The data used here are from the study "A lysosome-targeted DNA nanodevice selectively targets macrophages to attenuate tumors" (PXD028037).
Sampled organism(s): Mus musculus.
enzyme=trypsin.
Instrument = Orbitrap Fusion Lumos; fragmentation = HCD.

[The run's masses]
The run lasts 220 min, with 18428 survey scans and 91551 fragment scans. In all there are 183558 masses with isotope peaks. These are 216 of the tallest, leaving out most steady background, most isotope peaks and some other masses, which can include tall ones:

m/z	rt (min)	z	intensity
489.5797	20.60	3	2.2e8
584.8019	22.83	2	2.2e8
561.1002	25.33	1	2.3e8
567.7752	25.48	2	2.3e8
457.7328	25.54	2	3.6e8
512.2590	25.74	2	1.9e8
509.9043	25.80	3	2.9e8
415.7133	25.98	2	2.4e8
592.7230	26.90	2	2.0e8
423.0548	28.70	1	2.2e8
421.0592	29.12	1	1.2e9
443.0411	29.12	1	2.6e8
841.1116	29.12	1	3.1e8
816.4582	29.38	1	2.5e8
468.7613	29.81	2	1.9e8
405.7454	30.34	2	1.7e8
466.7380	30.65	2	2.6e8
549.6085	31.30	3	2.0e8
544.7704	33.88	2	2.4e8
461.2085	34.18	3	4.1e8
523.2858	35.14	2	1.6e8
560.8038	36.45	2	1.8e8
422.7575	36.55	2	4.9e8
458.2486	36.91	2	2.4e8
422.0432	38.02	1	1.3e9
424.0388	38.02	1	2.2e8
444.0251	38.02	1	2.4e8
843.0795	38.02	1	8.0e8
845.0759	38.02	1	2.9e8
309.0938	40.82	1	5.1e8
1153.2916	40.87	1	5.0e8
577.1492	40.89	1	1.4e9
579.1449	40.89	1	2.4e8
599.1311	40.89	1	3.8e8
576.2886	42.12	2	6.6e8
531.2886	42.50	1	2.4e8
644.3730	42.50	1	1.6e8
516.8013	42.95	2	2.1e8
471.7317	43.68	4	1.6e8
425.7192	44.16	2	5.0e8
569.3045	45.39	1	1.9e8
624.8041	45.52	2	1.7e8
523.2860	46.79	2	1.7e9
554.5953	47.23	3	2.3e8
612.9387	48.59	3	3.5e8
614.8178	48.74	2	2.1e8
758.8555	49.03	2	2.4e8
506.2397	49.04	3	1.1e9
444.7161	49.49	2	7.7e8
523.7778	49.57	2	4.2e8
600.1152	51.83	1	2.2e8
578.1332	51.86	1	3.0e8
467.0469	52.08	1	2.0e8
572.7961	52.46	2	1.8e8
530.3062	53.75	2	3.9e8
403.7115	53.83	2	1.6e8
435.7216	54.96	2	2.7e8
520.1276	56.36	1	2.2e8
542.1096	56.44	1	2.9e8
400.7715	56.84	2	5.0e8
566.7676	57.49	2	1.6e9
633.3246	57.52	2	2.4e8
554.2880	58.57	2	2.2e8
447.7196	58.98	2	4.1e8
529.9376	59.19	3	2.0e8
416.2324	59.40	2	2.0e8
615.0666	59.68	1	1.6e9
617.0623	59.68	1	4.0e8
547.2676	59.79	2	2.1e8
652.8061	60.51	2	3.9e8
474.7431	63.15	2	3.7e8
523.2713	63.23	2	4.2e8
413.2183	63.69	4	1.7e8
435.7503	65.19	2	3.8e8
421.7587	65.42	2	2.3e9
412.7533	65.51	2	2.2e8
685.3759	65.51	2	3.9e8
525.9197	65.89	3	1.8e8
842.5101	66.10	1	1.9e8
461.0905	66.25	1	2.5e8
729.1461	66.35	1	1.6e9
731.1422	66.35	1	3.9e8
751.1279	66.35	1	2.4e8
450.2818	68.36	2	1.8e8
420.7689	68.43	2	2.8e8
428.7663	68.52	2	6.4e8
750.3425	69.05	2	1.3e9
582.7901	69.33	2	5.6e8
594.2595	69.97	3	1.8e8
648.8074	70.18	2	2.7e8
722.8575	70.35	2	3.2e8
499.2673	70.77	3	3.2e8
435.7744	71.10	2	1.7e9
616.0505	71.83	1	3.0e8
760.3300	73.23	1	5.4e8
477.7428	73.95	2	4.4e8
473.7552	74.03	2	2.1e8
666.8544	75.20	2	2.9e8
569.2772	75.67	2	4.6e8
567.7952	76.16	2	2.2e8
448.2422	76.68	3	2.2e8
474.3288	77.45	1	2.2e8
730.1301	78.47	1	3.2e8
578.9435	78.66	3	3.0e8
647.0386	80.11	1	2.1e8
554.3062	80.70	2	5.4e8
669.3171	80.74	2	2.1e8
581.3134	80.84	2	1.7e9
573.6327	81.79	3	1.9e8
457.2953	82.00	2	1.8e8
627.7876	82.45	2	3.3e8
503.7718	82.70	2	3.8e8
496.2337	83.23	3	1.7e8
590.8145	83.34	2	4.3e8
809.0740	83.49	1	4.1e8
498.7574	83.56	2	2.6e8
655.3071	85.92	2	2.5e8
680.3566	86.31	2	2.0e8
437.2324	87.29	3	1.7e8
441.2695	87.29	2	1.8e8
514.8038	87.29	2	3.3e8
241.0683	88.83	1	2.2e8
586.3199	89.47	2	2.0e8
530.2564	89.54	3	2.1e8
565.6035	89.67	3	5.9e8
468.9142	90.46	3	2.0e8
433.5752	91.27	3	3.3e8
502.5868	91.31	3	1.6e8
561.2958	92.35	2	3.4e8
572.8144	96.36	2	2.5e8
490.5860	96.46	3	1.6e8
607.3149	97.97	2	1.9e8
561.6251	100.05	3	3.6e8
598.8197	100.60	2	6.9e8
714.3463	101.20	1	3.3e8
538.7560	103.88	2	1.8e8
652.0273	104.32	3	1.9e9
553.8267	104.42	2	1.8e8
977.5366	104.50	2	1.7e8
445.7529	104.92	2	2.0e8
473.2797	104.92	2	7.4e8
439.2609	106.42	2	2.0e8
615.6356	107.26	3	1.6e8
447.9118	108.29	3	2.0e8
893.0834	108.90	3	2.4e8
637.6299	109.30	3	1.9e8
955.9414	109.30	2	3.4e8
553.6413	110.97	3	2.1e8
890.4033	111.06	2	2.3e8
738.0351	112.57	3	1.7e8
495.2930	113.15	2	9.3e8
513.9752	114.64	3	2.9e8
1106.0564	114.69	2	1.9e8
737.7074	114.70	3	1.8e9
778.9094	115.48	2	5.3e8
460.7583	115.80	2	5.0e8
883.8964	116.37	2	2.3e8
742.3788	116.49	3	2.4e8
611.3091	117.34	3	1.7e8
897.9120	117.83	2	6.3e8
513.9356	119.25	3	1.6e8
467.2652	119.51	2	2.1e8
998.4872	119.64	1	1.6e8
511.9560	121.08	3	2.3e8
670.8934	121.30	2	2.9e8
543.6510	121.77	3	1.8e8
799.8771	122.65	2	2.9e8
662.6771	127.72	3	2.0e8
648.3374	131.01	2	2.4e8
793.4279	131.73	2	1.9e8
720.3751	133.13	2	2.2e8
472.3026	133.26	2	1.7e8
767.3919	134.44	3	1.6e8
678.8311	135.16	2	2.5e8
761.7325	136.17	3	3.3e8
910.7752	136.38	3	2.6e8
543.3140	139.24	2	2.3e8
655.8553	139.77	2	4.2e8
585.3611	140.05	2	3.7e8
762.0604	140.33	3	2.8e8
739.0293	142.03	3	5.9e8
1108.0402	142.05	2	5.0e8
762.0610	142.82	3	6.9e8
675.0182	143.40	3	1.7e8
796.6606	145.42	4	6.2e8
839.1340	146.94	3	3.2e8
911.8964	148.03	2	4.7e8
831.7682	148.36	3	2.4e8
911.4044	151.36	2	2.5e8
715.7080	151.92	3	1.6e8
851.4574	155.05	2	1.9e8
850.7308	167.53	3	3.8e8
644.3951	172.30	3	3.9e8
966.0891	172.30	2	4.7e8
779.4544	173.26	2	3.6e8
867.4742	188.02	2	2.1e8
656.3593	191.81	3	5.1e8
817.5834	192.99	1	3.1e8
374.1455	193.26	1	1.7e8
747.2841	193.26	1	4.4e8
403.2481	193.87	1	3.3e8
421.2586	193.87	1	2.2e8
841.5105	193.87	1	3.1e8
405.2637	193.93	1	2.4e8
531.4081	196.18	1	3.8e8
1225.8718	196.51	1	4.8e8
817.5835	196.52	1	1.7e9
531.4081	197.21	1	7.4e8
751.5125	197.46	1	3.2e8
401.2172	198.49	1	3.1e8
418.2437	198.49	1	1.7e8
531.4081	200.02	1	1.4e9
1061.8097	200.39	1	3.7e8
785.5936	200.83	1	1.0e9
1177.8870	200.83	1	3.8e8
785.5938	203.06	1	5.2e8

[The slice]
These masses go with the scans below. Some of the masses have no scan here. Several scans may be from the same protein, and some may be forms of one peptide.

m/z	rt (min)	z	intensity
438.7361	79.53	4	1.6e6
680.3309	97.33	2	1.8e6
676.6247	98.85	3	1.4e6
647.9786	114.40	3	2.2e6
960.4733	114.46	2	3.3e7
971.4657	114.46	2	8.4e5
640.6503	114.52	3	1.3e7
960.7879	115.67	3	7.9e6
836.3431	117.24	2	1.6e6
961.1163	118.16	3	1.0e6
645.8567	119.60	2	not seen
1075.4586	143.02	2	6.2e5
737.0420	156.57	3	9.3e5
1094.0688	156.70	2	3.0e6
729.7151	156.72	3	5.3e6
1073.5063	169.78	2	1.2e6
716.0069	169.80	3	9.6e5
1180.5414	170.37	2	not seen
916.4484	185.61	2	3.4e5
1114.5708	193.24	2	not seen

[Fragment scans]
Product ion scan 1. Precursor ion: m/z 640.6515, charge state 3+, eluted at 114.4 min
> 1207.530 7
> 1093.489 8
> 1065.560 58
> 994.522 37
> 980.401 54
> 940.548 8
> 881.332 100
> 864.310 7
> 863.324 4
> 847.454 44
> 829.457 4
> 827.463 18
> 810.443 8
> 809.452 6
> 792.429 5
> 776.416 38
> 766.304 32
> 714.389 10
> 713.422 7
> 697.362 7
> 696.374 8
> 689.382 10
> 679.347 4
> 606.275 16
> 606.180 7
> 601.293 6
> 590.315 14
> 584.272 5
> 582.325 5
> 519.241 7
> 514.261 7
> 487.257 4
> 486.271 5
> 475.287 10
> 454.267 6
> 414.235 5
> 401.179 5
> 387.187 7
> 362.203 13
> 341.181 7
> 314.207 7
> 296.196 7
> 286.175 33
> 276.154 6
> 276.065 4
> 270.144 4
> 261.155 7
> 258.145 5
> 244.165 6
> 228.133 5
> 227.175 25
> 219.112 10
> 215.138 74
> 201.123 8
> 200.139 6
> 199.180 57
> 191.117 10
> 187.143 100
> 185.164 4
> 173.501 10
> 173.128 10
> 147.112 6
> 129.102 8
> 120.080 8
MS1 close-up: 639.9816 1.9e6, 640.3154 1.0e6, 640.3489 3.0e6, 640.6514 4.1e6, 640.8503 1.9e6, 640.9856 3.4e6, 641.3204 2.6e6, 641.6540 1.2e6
Peptide call: LISLSAQNLVDC(+57.02)SNEEK (confidence 0.99)
Fragment annotation: 129.10: y1-H2O, 147.11: y1, 199.18: a2, 227.18: b2, 258.15: y2-H2O, 276.15: y2, 296.20: b3-H2O, 314.21: b3, 387.19: y3-H2O, 401.18: int. SAQN, 519.24: y4, 606.28: y5, 713.42: b7, 766.30: y6, 809.45: b8-H2O, 810.44: b8-NH3, 827.46: b8, 863.32: y7-H2O, 864.31: y7-NH3, 881.33: y7, 940.55: b9, 980.40: y8, 1093.49: y9, 1207.53: y10

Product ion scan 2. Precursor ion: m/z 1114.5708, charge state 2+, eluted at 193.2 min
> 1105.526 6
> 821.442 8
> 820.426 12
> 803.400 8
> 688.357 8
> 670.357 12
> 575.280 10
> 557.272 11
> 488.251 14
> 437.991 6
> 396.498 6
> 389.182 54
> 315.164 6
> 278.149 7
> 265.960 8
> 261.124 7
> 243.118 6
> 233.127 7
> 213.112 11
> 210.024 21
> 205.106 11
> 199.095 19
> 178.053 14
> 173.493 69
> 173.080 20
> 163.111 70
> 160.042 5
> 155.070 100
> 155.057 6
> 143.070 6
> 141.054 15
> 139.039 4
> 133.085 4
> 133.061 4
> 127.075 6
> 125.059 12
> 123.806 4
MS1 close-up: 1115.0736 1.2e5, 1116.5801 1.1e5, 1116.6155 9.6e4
Peptide call: none found

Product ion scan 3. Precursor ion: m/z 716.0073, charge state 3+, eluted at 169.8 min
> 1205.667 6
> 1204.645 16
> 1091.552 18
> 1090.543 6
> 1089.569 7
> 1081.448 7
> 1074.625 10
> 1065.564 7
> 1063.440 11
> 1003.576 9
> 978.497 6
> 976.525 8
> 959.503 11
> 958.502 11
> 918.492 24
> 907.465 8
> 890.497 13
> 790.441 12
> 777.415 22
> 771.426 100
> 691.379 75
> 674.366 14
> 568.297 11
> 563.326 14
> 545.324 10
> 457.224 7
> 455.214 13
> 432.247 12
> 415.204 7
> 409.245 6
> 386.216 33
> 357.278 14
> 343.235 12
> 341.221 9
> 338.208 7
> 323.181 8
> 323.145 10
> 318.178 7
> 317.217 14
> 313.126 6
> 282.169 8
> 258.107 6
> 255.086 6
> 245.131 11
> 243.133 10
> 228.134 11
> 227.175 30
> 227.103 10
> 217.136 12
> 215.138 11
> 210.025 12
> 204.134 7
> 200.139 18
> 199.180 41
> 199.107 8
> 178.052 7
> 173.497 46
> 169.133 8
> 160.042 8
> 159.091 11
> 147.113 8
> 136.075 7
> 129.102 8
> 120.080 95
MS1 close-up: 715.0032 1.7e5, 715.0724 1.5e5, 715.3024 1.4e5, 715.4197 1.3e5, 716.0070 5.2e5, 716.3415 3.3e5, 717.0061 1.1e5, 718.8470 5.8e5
Peptide call: IMQEFESDTFFPEIDLGK (confidence 0.99)
Fragment annotation: 120.08: Imm-F, 129.10: y1-H2O, 147.11: y1, 204.13: y2, 217.14: a2, 245.13: b2, 317.22: y3, 386.22: y7(2+), 432.25: y4, 455.21: int. PEID, 545.32: y5, 568.30: int. PEIDL, 674.37: y6, 771.43: y7, 918.49: y8, 1063.44: b9-H2O, 1065.56: y9, 1081.45: b9

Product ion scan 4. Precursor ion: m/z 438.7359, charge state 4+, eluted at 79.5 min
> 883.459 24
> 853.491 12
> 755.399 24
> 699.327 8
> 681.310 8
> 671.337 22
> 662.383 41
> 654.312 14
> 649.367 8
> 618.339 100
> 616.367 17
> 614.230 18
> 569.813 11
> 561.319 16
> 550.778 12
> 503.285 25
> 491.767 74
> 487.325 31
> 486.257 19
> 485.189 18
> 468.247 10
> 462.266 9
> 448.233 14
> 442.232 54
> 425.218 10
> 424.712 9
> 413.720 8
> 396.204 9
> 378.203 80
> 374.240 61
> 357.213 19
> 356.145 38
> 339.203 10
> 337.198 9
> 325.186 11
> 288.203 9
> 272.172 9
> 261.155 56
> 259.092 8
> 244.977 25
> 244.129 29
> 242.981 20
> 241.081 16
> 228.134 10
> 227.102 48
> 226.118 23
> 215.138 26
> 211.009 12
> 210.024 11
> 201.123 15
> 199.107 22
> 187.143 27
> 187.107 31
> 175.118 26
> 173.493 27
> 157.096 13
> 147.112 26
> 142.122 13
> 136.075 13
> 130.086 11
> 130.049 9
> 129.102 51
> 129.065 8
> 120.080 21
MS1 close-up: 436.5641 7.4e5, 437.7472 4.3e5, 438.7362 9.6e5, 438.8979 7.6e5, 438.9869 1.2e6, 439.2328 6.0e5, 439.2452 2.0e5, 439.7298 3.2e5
Peptide call: KDLEQGVVGAHGLLC(+57.02)R (confidence 0.98)
Fragment annotation: 129.07: int. GA, 129.10: int. GV-CO, 157.10: int. GV, 175.12: y1, 226.12: b2-H2O, 227.10: b2-NH3, 228.13: int. VGA, 244.13: b2, 339.20: b3-H2O, 357.21: b3, 378.20: y6(2+), 413.72: y7(2+), 442.23: y8(2+), 448.23: y3, 468.25: b4-H2O, 486.26: b4, 491.77: y9(2+), 561.32: y4, 569.81: y11(2+), 618.34: y5, 654.31: b6-NH3, 671.34: b6, 755.40: y6, 883.46: y8

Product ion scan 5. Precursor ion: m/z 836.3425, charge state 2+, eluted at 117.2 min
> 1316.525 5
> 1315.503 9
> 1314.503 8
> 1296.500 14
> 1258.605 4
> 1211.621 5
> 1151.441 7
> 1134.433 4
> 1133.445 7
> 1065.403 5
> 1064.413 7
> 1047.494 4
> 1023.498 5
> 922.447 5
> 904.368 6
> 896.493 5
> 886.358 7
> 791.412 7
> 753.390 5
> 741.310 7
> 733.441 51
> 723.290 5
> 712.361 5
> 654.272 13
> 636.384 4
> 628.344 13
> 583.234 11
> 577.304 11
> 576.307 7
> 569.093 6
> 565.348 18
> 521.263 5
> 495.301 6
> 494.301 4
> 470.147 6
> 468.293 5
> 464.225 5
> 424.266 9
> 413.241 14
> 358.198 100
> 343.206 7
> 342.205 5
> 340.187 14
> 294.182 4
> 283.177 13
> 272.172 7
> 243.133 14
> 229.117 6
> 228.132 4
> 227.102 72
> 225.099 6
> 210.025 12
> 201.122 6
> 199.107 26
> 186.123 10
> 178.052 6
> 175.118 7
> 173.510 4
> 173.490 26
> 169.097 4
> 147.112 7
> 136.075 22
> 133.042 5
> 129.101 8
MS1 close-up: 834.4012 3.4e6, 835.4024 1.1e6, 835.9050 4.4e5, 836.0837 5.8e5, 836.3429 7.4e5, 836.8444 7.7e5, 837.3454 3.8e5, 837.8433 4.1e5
Peptide call: N(+0.98)HC(+57.02)GIASYC(+57.02)SYPEI (confidence 0.98)
Fragment annotation: 136.08: Imm-Y, 225.10: a2, 243.13: y2-H2O, 340.19: y3-H2O, 358.20: y3, 470.15: b4, 521.26: y4, 583.23: b5, 654.27: b6, 723.29: b7-H2O, 741.31: b7, 886.36: b8-H2O, 904.37: b8, 1064.41: b9, 1133.45: b10-H2O, 1151.44: b10, 1296.50: b11-H2O, 1314.50: b11, 1315.50: b11 isotope

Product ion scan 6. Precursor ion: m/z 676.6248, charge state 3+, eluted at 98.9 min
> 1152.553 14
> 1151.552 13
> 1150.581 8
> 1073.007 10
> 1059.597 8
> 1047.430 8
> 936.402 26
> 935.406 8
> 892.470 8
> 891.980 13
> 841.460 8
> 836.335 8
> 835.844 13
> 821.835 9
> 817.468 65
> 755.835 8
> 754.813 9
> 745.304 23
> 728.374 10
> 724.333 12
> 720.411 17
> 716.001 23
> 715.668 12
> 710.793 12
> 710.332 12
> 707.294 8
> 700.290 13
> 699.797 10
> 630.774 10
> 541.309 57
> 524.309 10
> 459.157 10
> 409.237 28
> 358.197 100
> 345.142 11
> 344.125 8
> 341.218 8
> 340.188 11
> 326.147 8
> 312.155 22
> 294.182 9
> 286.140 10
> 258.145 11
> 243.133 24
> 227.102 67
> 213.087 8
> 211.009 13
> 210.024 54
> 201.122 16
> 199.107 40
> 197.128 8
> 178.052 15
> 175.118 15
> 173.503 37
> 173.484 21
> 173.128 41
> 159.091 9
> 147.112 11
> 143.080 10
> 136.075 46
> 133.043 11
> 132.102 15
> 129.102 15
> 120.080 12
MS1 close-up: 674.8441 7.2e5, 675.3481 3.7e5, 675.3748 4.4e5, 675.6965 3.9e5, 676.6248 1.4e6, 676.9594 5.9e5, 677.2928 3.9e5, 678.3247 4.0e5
Peptide call: NNKN(+0.98)HC(+57.02)GIASYC(+57.02)SYPEI (confidence 0.25) or N(+0.98)NKNHC(+57.02)GIASYC(+57.02)SYPEI (confidence 0.20) or NN(+0.98)KNHC(+57.02)GIASYC(+57.02)SYPEI (confidence 0.10) or other (confidence 0.45)
Fragment annotation for the first candidate: 132.10: y1, 133.04: Imm-C(cam), 136.08: Imm-Y, 243.13: y2-H2O, 340.19: y3-H2O, 358.20: y3, 630.77: b11(2+), 710.79: b12(2+), 745.30: b13-H2O(2+), 835.84: b14(2+), 836.34: y14(2+)

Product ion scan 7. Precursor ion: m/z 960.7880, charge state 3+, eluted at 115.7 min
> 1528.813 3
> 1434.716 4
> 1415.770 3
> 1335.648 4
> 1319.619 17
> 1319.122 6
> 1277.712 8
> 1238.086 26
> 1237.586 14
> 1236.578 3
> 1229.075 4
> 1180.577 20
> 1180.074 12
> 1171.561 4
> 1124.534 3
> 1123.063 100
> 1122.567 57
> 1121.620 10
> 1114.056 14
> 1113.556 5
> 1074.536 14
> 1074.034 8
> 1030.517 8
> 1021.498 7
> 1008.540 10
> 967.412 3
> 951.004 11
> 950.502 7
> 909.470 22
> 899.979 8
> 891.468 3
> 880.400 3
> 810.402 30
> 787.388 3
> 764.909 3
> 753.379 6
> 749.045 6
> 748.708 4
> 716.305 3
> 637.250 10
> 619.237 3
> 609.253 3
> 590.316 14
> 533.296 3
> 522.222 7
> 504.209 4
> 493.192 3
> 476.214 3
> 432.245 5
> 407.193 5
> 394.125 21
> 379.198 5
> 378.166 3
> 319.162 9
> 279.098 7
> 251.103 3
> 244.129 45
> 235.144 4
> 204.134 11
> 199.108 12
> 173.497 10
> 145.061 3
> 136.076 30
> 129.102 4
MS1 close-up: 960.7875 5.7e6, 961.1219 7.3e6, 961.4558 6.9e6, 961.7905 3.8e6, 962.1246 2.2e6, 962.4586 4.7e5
Peptide call: SGVYDDPSC(+57.02)TGNVNHGVLVVGYGTLDGK (confidence 0.99)
Fragment annotation: 129.10: y1-H2O, 136.08: Imm-Y, 145.06: b2, 204.13: y2, 244.13: b3, 251.10: int. YD-CO, 279.10: int. YD, 319.16: y3, 378.17: int. VYD, 379.20: a4, 394.13: int. YDD, 407.19: b4, 432.25: y4, 493.19: int. VYDD, 504.21: b5-H2O, 522.22: b5, 533.30: y5, 590.32: y6, 609.25: a6, 619.24: b6-H2O, 637.25: b6, 753.38: y7, 764.91: y15(2+), 810.40: y8, 899.98: y18(2+), 909.47: y9, 950.50: y19(2+), 951.00: y19(2+) isotope, 1008.54: y10, 1030.52: y20(2+), 1074.03: y21(2+), 1074.54: y21(2+) isotope, 1113.56: y22-H2O(2+), 1114.06: y22-NH3(2+), 1121.62: y11, 1122.57: y22(2+), 1123.06: y22(2+) isotope, 1171.56: y23-NH3(2+), 1180.07: y23(2+), 1180.58: y23(2+) isotope, 1229.08: y24-NH3(2+), 1237.59: y24(2+), 1238.09: y24(2+) isotope, 1277.71: y13, 1319.12: y25(2+), 1319.62: y25(2+) isotope, 1528.81: y15

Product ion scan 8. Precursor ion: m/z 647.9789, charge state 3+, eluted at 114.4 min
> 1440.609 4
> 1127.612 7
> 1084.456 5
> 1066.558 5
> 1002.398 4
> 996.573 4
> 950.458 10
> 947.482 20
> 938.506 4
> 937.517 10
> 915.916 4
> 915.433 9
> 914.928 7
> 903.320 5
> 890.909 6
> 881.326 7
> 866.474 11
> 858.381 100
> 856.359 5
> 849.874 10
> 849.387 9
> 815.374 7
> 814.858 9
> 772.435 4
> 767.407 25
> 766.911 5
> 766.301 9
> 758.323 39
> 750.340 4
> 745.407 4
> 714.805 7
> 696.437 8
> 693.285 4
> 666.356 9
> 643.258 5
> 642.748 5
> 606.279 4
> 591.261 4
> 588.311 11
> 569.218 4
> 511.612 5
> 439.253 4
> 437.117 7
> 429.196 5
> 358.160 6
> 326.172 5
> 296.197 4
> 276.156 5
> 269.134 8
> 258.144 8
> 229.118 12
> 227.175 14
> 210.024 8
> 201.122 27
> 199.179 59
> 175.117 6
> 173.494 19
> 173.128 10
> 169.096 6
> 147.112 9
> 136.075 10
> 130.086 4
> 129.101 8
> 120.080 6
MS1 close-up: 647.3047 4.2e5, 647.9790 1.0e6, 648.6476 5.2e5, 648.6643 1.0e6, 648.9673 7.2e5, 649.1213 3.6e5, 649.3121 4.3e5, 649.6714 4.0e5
Against scan 1, the neutral mass is about 21.98 Da heavier. The peaks in common include scan 1's b2, y1, y2, y5 and y6. Shifted by that mass: scan 1's y7 to 903.32, y8 to 1002.40.
Peptide call: LISLSAQNLVDC(+57.02)SNEEK and a sodium ion in place of a proton (+21.982 Da), position not fixed by the fragments (confidence 0.90)
Fragment annotation: 129.10: y1-H2O, 130.09: y1-NH3, 147.11: y1, 173.13: int. IS-CO, 199.18: a2, 201.12: int. IS, 227.18: b2, 258.14: y2-H2O, 276.16: y2, 296.20: b3-H2O, 606.28: y5, 714.81: y12(2+), 758.32: y13(2+), 766.30: y6, 814.86: y14(2+), 849.39: y15-H2O(2+), 849.87: y15-NH3(2+), 858.38: y15(2+), 903.32: y7, 914.93: y16(2+), 915.43: y16(2+) isotope, 1002.40: y8

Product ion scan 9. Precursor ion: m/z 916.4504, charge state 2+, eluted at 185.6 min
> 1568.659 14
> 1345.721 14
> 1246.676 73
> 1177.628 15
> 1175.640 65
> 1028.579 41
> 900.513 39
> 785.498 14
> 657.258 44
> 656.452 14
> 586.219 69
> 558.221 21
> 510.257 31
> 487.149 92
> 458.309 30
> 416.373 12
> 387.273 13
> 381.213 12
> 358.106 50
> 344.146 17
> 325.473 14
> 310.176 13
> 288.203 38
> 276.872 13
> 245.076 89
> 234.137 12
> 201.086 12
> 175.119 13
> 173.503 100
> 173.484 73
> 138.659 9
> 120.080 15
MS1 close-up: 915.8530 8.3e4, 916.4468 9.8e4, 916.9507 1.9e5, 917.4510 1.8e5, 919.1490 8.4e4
Peptide call: C(+39.99)VDEVAFQDEVVAVLR (confidence 0.70) or other (confidence 0.30)
Fragment annotation: 120.08: Imm-F, 175.12: y1, 245.08: int. DE, 288.20: y2, 344.15: int. VDE, 358.11: b3, 387.27: y3, 458.31: y4, 487.15: b4, 558.22: a5, 586.22: b5, 656.45: y6, 657.26: b6, 785.50: y7, 900.51: y8, 1028.58: y9, 1175.64: y10, 1246.68: y11

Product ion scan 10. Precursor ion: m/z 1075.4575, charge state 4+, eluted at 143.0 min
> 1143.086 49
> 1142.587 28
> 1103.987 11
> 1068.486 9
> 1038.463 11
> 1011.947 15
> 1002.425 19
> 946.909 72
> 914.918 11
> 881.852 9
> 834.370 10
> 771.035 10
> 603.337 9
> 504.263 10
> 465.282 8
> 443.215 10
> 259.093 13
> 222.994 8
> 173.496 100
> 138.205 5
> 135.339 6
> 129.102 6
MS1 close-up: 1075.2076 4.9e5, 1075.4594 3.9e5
Peptide call: none found

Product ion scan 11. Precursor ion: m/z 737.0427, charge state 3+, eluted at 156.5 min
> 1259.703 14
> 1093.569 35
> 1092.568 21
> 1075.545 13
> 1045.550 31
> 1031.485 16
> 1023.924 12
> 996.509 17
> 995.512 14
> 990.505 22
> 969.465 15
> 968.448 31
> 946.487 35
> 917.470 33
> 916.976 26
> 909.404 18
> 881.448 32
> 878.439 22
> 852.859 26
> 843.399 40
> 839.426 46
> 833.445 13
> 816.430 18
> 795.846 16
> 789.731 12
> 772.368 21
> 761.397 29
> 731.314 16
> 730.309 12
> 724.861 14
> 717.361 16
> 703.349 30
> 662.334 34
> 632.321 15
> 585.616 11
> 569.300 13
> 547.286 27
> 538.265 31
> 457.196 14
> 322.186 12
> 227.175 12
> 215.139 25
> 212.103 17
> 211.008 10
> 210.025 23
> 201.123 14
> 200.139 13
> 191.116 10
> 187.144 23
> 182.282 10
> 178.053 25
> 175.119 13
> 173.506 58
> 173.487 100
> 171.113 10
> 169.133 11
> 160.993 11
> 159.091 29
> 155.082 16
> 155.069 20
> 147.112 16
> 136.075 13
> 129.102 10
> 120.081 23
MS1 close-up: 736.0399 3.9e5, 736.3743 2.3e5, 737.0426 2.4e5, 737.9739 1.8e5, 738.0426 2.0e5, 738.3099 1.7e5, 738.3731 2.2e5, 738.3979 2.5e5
Peptide call: ASAFALQEQPVVNAVIDDATK, carrying a sodium ion in place of a proton (+21.982 Da) at an undetermined site (confidence 0.40) or other (confidence 0.60)
Fragment annotation: 120.08: Imm-F, 129.10: y1-H2O, 147.11: y1, 212.10: b3-H2O, 662.33: y6, 761.40: y7, 881.45: y16(2+), 916.98: y17(2+), 917.47: y17(2+) isotope, 946.49: y9, 968.45: b9, 990.51: y18(2+), 1045.55: y10

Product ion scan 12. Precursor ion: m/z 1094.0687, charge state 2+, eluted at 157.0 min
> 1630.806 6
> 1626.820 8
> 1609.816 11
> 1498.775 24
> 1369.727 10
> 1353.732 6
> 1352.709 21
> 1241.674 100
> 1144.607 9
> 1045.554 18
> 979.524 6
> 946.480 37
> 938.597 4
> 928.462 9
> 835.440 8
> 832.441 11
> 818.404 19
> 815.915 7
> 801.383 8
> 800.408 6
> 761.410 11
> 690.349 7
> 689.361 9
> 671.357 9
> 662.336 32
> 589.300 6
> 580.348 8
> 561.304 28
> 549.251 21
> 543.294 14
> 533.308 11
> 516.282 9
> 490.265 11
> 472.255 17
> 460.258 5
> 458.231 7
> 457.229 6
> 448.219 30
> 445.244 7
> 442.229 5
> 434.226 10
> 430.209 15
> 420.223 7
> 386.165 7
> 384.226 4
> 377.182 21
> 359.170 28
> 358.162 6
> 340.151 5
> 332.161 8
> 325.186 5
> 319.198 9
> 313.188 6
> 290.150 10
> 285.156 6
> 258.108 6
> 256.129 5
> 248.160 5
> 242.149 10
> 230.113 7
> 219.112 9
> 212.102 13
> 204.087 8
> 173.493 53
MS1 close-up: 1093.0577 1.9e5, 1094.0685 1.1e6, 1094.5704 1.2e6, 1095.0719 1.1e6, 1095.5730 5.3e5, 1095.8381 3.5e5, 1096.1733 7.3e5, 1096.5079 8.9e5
Peptide call: ASAFALQEQPVVNAVIDDATK (confidence 0.99)
Fragment annotation: 212.10: b3-H2O, 219.11: int. AF, 230.11: b3, 242.15: int. LQ, 248.16: y2, 258.11: int. QE, 285.16: int. VNA, 290.15: int. AFA, 313.19: int. ALQ, 319.20: y3, 325.19: int. QPV, 359.17: b4-H2O, 377.18: b4, 384.23: int. VVNA, 386.17: int. QEQ, 420.22: a5, 430.21: b5-H2O, 434.23: y4, 442.23: int. ALQE, 448.22: b5, 460.26: int. FALQ, 533.31: a6, 543.29: b6-H2O, 549.25: y5, 561.30: b6, 580.35: int. PVVNAV, 662.34: y6, 671.36: b7-H2O, 689.36: b7, 761.41: y7, 801.38: b8-NH3, 818.40: b8, 832.44: y8, 928.46: b9-H2O, 979.52: y18(2+), 1045.55: y10, 1352.71: y13-NH3, 1369.73: y13, 1498.78: y14, 1609.82: y15-NH3, 1626.82: y15

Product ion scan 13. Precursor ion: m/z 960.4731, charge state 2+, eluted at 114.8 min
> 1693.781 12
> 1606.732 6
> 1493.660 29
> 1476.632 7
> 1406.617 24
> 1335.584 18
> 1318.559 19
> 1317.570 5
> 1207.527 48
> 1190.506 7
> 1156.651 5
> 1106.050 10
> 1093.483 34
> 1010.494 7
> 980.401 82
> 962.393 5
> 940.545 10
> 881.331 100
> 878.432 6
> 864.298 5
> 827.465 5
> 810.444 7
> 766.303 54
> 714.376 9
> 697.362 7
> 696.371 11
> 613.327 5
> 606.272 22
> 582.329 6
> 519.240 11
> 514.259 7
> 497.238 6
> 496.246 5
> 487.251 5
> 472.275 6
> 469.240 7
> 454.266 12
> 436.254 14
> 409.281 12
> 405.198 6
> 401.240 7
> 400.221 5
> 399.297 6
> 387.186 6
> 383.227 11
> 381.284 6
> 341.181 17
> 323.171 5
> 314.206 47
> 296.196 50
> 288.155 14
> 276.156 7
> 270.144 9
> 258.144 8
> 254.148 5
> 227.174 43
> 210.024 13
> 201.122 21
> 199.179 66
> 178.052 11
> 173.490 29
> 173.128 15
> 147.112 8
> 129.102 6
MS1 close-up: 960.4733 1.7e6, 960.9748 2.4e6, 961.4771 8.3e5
Same neutral mass as scan 1, at another charge and at about the same time. Recurring here: scan 1's y2, y4, y5, y6, y7, y8, y9 and y10.
Peptide call: LISLSAQNLVDC(+57.02)SNEEK (confidence 0.99)
Fragment annotation: 129.10: y1-H2O, 147.11: y1, 173.13: int. IS-CO, 199.18: a2, 201.12: int. IS, 227.17: b2, 258.14: y2-H2O, 270.14: int. SLS-H2O, 276.16: y2, 288.16: int. SLS, 296.20: b3-H2O, 314.21: b3, 387.19: y3-H2O, 400.22: int. LSAQ, 401.24: int. ISLS, 405.20: y3, 409.28: b4-H2O, 519.24: y4, 606.27: y5, 766.30: y6, 810.44: b8-NH3, 827.47: b8, 864.30: y7-NH3, 881.33: y7, 940.55: b9, 962.39: y8-H2O, 980.40: y8, 1093.48: y9, 1190.51: y10-NH3, 1207.53: y10, 1317.57: y11-H2O, 1318.56: y11-NH3, 1335.58: y11, 1406.62: y12, 1476.63: y13-NH3, 1493.66: y13, 1606.73: y14, 1693.78: y15

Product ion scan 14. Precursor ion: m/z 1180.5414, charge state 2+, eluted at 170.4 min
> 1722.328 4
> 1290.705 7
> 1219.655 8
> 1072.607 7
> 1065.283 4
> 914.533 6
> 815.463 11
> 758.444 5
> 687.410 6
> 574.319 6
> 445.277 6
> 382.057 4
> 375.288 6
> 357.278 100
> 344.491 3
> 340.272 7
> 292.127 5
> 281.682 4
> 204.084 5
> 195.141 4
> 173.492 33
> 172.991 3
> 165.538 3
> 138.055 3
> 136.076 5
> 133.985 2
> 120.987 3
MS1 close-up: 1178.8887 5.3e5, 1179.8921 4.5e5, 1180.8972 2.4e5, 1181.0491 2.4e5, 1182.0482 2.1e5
Peptide call: YQGSC(+57.02)GAC(+57.02)WAFSAVGALEGQLK (confidence 0.90)
Fragment annotation: 136.08: Imm-Y, 292.13: b2, 445.28: y4, 574.32: y5, 687.41: y6, 758.44: y7, 815.46: y8, 914.53: y9, 1072.61: y11, 1219.66: y12, 1290.71: y13

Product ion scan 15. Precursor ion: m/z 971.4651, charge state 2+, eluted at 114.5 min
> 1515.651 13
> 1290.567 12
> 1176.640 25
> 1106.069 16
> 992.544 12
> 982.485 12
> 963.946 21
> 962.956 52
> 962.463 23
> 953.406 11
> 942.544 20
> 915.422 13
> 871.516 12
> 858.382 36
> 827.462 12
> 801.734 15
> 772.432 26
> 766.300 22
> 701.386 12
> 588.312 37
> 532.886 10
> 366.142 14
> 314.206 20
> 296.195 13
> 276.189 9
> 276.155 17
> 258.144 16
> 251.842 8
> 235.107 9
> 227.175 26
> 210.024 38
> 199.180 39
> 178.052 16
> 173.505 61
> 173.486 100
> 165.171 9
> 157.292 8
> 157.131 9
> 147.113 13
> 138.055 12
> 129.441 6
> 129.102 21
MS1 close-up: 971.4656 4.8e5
Peptide call: LISLSAQNLVDC(+57.02)SNEEK, carrying a sodium ion in place of a proton (+21.982 Da) at an undetermined site (confidence 0.40) or other (confidence 0.60)
Fragment annotation: 129.10: y1-H2O, 147.11: y1, 199.18: a2, 227.18: b2, 258.14: y2-H2O, 276.16: y2, 296.20: b3-H2O, 314.21: b3, 766.30: y6, 827.46: b8, 858.38: y15(2+), 962.46: prec-H2O(2+), 962.96: prec-NH3(2+), 1176.64: b11, 1515.65: y13

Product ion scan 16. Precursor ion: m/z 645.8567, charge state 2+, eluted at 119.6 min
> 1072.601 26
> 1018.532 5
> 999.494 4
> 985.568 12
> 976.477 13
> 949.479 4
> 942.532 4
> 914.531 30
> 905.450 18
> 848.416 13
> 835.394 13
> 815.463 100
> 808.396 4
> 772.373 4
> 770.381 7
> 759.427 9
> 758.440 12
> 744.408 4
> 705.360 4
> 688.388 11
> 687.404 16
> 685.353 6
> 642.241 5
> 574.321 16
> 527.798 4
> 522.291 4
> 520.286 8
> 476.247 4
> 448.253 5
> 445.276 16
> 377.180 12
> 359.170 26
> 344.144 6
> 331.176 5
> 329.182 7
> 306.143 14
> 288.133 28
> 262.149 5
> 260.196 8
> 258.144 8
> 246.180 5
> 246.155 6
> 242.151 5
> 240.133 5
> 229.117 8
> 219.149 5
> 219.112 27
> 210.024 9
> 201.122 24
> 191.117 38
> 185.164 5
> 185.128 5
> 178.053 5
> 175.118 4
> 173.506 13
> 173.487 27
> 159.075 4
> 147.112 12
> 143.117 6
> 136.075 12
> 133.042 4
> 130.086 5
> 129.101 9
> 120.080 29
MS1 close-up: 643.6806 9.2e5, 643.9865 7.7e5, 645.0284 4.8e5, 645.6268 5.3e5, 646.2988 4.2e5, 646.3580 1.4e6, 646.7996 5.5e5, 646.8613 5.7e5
Relative to scan 14, the neutral mass is about 1069.37 Da lighter. Shared peaks include that scan's y4, y5, y6, y7, y8, y9 and y11.
Peptide call: AFSAVGALEGQLK (confidence 0.99)
Fragment annotation: 120.08: Imm-F, 129.10: y1-H2O, 130.09: y1-NH3, 147.11: y1, 159.08: int. SA, 185.13: int. AL, 191.12: a2, 219.11: b2, 240.13: int. SAV-H2O, 242.15: int. QL, 258.14: int. SAV, 260.20: y2, 288.13: b3-H2O, 306.14: b3, 359.17: b4-H2O, 377.18: b4, 445.28: y4, 448.25: a5, 476.25: b5, 527.80: y11-H2O(2+), 574.32: y5, 687.40: y6, 758.44: y7, 815.46: y8, 914.53: y9, 985.57: y10, 1072.60: y11

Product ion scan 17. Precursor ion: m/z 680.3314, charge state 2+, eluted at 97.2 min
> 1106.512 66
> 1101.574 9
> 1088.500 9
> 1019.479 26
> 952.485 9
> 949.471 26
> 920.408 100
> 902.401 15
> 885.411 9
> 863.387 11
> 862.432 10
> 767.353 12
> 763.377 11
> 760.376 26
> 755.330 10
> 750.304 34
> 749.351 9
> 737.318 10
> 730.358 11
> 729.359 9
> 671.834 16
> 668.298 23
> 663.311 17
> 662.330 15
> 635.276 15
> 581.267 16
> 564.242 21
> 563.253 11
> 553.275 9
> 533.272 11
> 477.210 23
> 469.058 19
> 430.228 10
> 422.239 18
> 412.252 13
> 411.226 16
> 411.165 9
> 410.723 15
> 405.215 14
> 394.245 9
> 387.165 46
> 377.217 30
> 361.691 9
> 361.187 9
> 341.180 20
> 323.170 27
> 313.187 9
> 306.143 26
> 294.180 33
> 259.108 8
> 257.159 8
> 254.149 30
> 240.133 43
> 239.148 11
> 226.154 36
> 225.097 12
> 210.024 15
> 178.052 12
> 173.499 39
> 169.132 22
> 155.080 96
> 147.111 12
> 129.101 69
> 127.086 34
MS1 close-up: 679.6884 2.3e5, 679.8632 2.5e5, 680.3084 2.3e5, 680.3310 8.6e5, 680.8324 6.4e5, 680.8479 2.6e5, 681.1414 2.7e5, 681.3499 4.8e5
Peptide call: GPVSVGIDASHSSF (confidence 0.99)
Fragment annotation: 127.09: a2, 155.08: b2, 225.10: int. SH, 226.15: a3, 254.15: b3, 313.19: a4, 323.17: b4-H2O, 341.18: b4, 422.24: b5-H2O, 477.21: y4, 564.24: y5, 635.28: y6, 750.30: y7, 863.39: y8, 902.40: y9-H2O, 920.41: y9, 1019.48: y10, 1088.50: y11-H2O, 1106.51: y11

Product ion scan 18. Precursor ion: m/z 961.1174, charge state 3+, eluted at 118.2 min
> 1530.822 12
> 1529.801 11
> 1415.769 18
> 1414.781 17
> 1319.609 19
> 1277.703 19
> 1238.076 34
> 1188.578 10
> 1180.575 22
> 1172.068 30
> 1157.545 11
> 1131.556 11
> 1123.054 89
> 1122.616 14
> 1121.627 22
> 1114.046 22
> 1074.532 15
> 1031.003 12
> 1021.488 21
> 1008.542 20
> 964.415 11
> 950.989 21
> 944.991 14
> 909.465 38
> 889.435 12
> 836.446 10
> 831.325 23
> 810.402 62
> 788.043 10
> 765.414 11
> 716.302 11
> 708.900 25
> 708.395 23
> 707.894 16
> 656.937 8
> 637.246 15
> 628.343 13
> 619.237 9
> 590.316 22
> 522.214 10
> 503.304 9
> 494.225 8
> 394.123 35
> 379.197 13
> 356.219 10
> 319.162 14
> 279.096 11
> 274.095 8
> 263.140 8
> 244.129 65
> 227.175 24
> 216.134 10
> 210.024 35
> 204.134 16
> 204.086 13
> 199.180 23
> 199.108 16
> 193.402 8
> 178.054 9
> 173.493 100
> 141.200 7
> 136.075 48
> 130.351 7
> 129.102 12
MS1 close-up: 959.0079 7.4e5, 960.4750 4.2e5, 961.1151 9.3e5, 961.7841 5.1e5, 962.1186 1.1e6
Relative to scan 7, the neutral mass is about 0.99 Da heavier. The peaks in common include scan 7's y2, y3, y6, y8, y9, y10, y11 and y13. Moved by the same mass, divided by the ion's charge: scan 7's y15 to 1529.80, y15(2+) to 765.41, y19(2+) to 950.99, y20(2+) to 1031.00, y21(2+) to 1074.53.
Peptide call: SGVYDDPSC(+57.02)TGNVN(+0.98)HGVLVVGYGTLDGK (confidence 0.95)
Fragment annotation: 129.10: y1-H2O, 136.08: Imm-Y, 204.13: y2, 216.13: a3, 244.13: b3, 263.14: int. VY, 279.10: int. YD, 319.16: y3, 394.12: int. YDD, 494.23: a5, 522.21: b5, 590.32: y6, 619.24: b6-H2O, 637.25: b6, 707.89: y14(2+), 708.40: y14(2+) isotope, 708.90: y14(2+) 2nd isotope, 716.30: b7-H2O, 765.41: y15(2+), 810.40: y8, 831.33: b16(2+), 909.47: y9, 950.99: y19(2+), 1008.54: y10, 1031.00: y20(2+), 1074.53: y21(2+), 1114.05: y22-H2O(2+), 1121.63: y11, 1123.05: y22(2+), 1172.07: y23-NH3(2+), 1180.58: y23(2+), 1238.08: y24(2+), 1277.70: y13, 1319.61: y25(2+), 1414.78: y14, 1529.80: y15

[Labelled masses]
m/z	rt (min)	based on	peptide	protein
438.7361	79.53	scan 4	KDLEQGVVGAHGLLC(+57.02)R	Grhpr
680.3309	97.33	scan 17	GPVSVGIDASHSSF	Ctss
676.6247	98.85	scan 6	NNKN(+0.98)HC(+57.02)GIASYC(+57.02)SYPEI (only a guess)	Ctss, if the peptide is right
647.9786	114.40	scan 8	LISLSAQNLVDC(+57.02)SNEEK, carrying a sodium ion in place of a proton (+21.982 Da) at an undetermined site	Ctss
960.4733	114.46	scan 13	LISLSAQNLVDC(+57.02)SNEEK	Ctss
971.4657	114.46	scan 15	LISLSAQNLVDC(+57.02)SNEEK with a sodium ion in place of a proton (+21.982 Da) (unlocalised) (only a guess)	Ctss, if the peptide is right
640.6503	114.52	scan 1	LISLSAQNLVDC(+57.02)SNEEK	Ctss
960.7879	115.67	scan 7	SGVYDDPSC(+57.02)TGNVNHGVLVVGYGTLDGK	Ctss
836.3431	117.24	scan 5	N(+0.98)HC(+57.02)GIASYC(+57.02)SYPEI	Ctss
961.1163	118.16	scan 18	SGVYDDPSC(+57.02)TGNVN(+0.98)HGVLVVGYGTLDGK	Ctss
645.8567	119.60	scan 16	AFSAVGALEGQLK	Ctss
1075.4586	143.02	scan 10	unassigned	-
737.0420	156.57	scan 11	ASAFALQEQPVVNAVIDDATK with a sodium ion in place of a proton (+21.982 Da) (unlocalised) (only a guess)	Dlst, if the peptide is right
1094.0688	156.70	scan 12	ASAFALQEQPVVNAVIDDATK	Dlst
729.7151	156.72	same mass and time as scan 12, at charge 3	ASAFALQEQPVVNAVIDDATK	Dlst
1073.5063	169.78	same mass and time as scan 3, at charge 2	IMQEFESDTFFPEIDLGK	Dhfr
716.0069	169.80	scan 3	IMQEFESDTFFPEIDLGK	Dhfr
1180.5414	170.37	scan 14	YQGSC(+57.02)GAC(+57.02)WAFSAVGALEGQLK	Ctss
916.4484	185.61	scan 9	C(+39.99)VDEVAFQDEVVAVLR (uncertain)	Rfc4, if the peptide is right
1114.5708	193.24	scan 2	unassigned	-

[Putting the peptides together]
- Scans 1, 5, 7, 8, 13, 14, 16, 17 and 18: 6 peptides of Cathepsin S (Ctss, O70370). These scans cover residues 140-161, 167-183, 255-268, 273-300 and 327-340 of its 340 residues. Scans 6 and 15 may belong here too.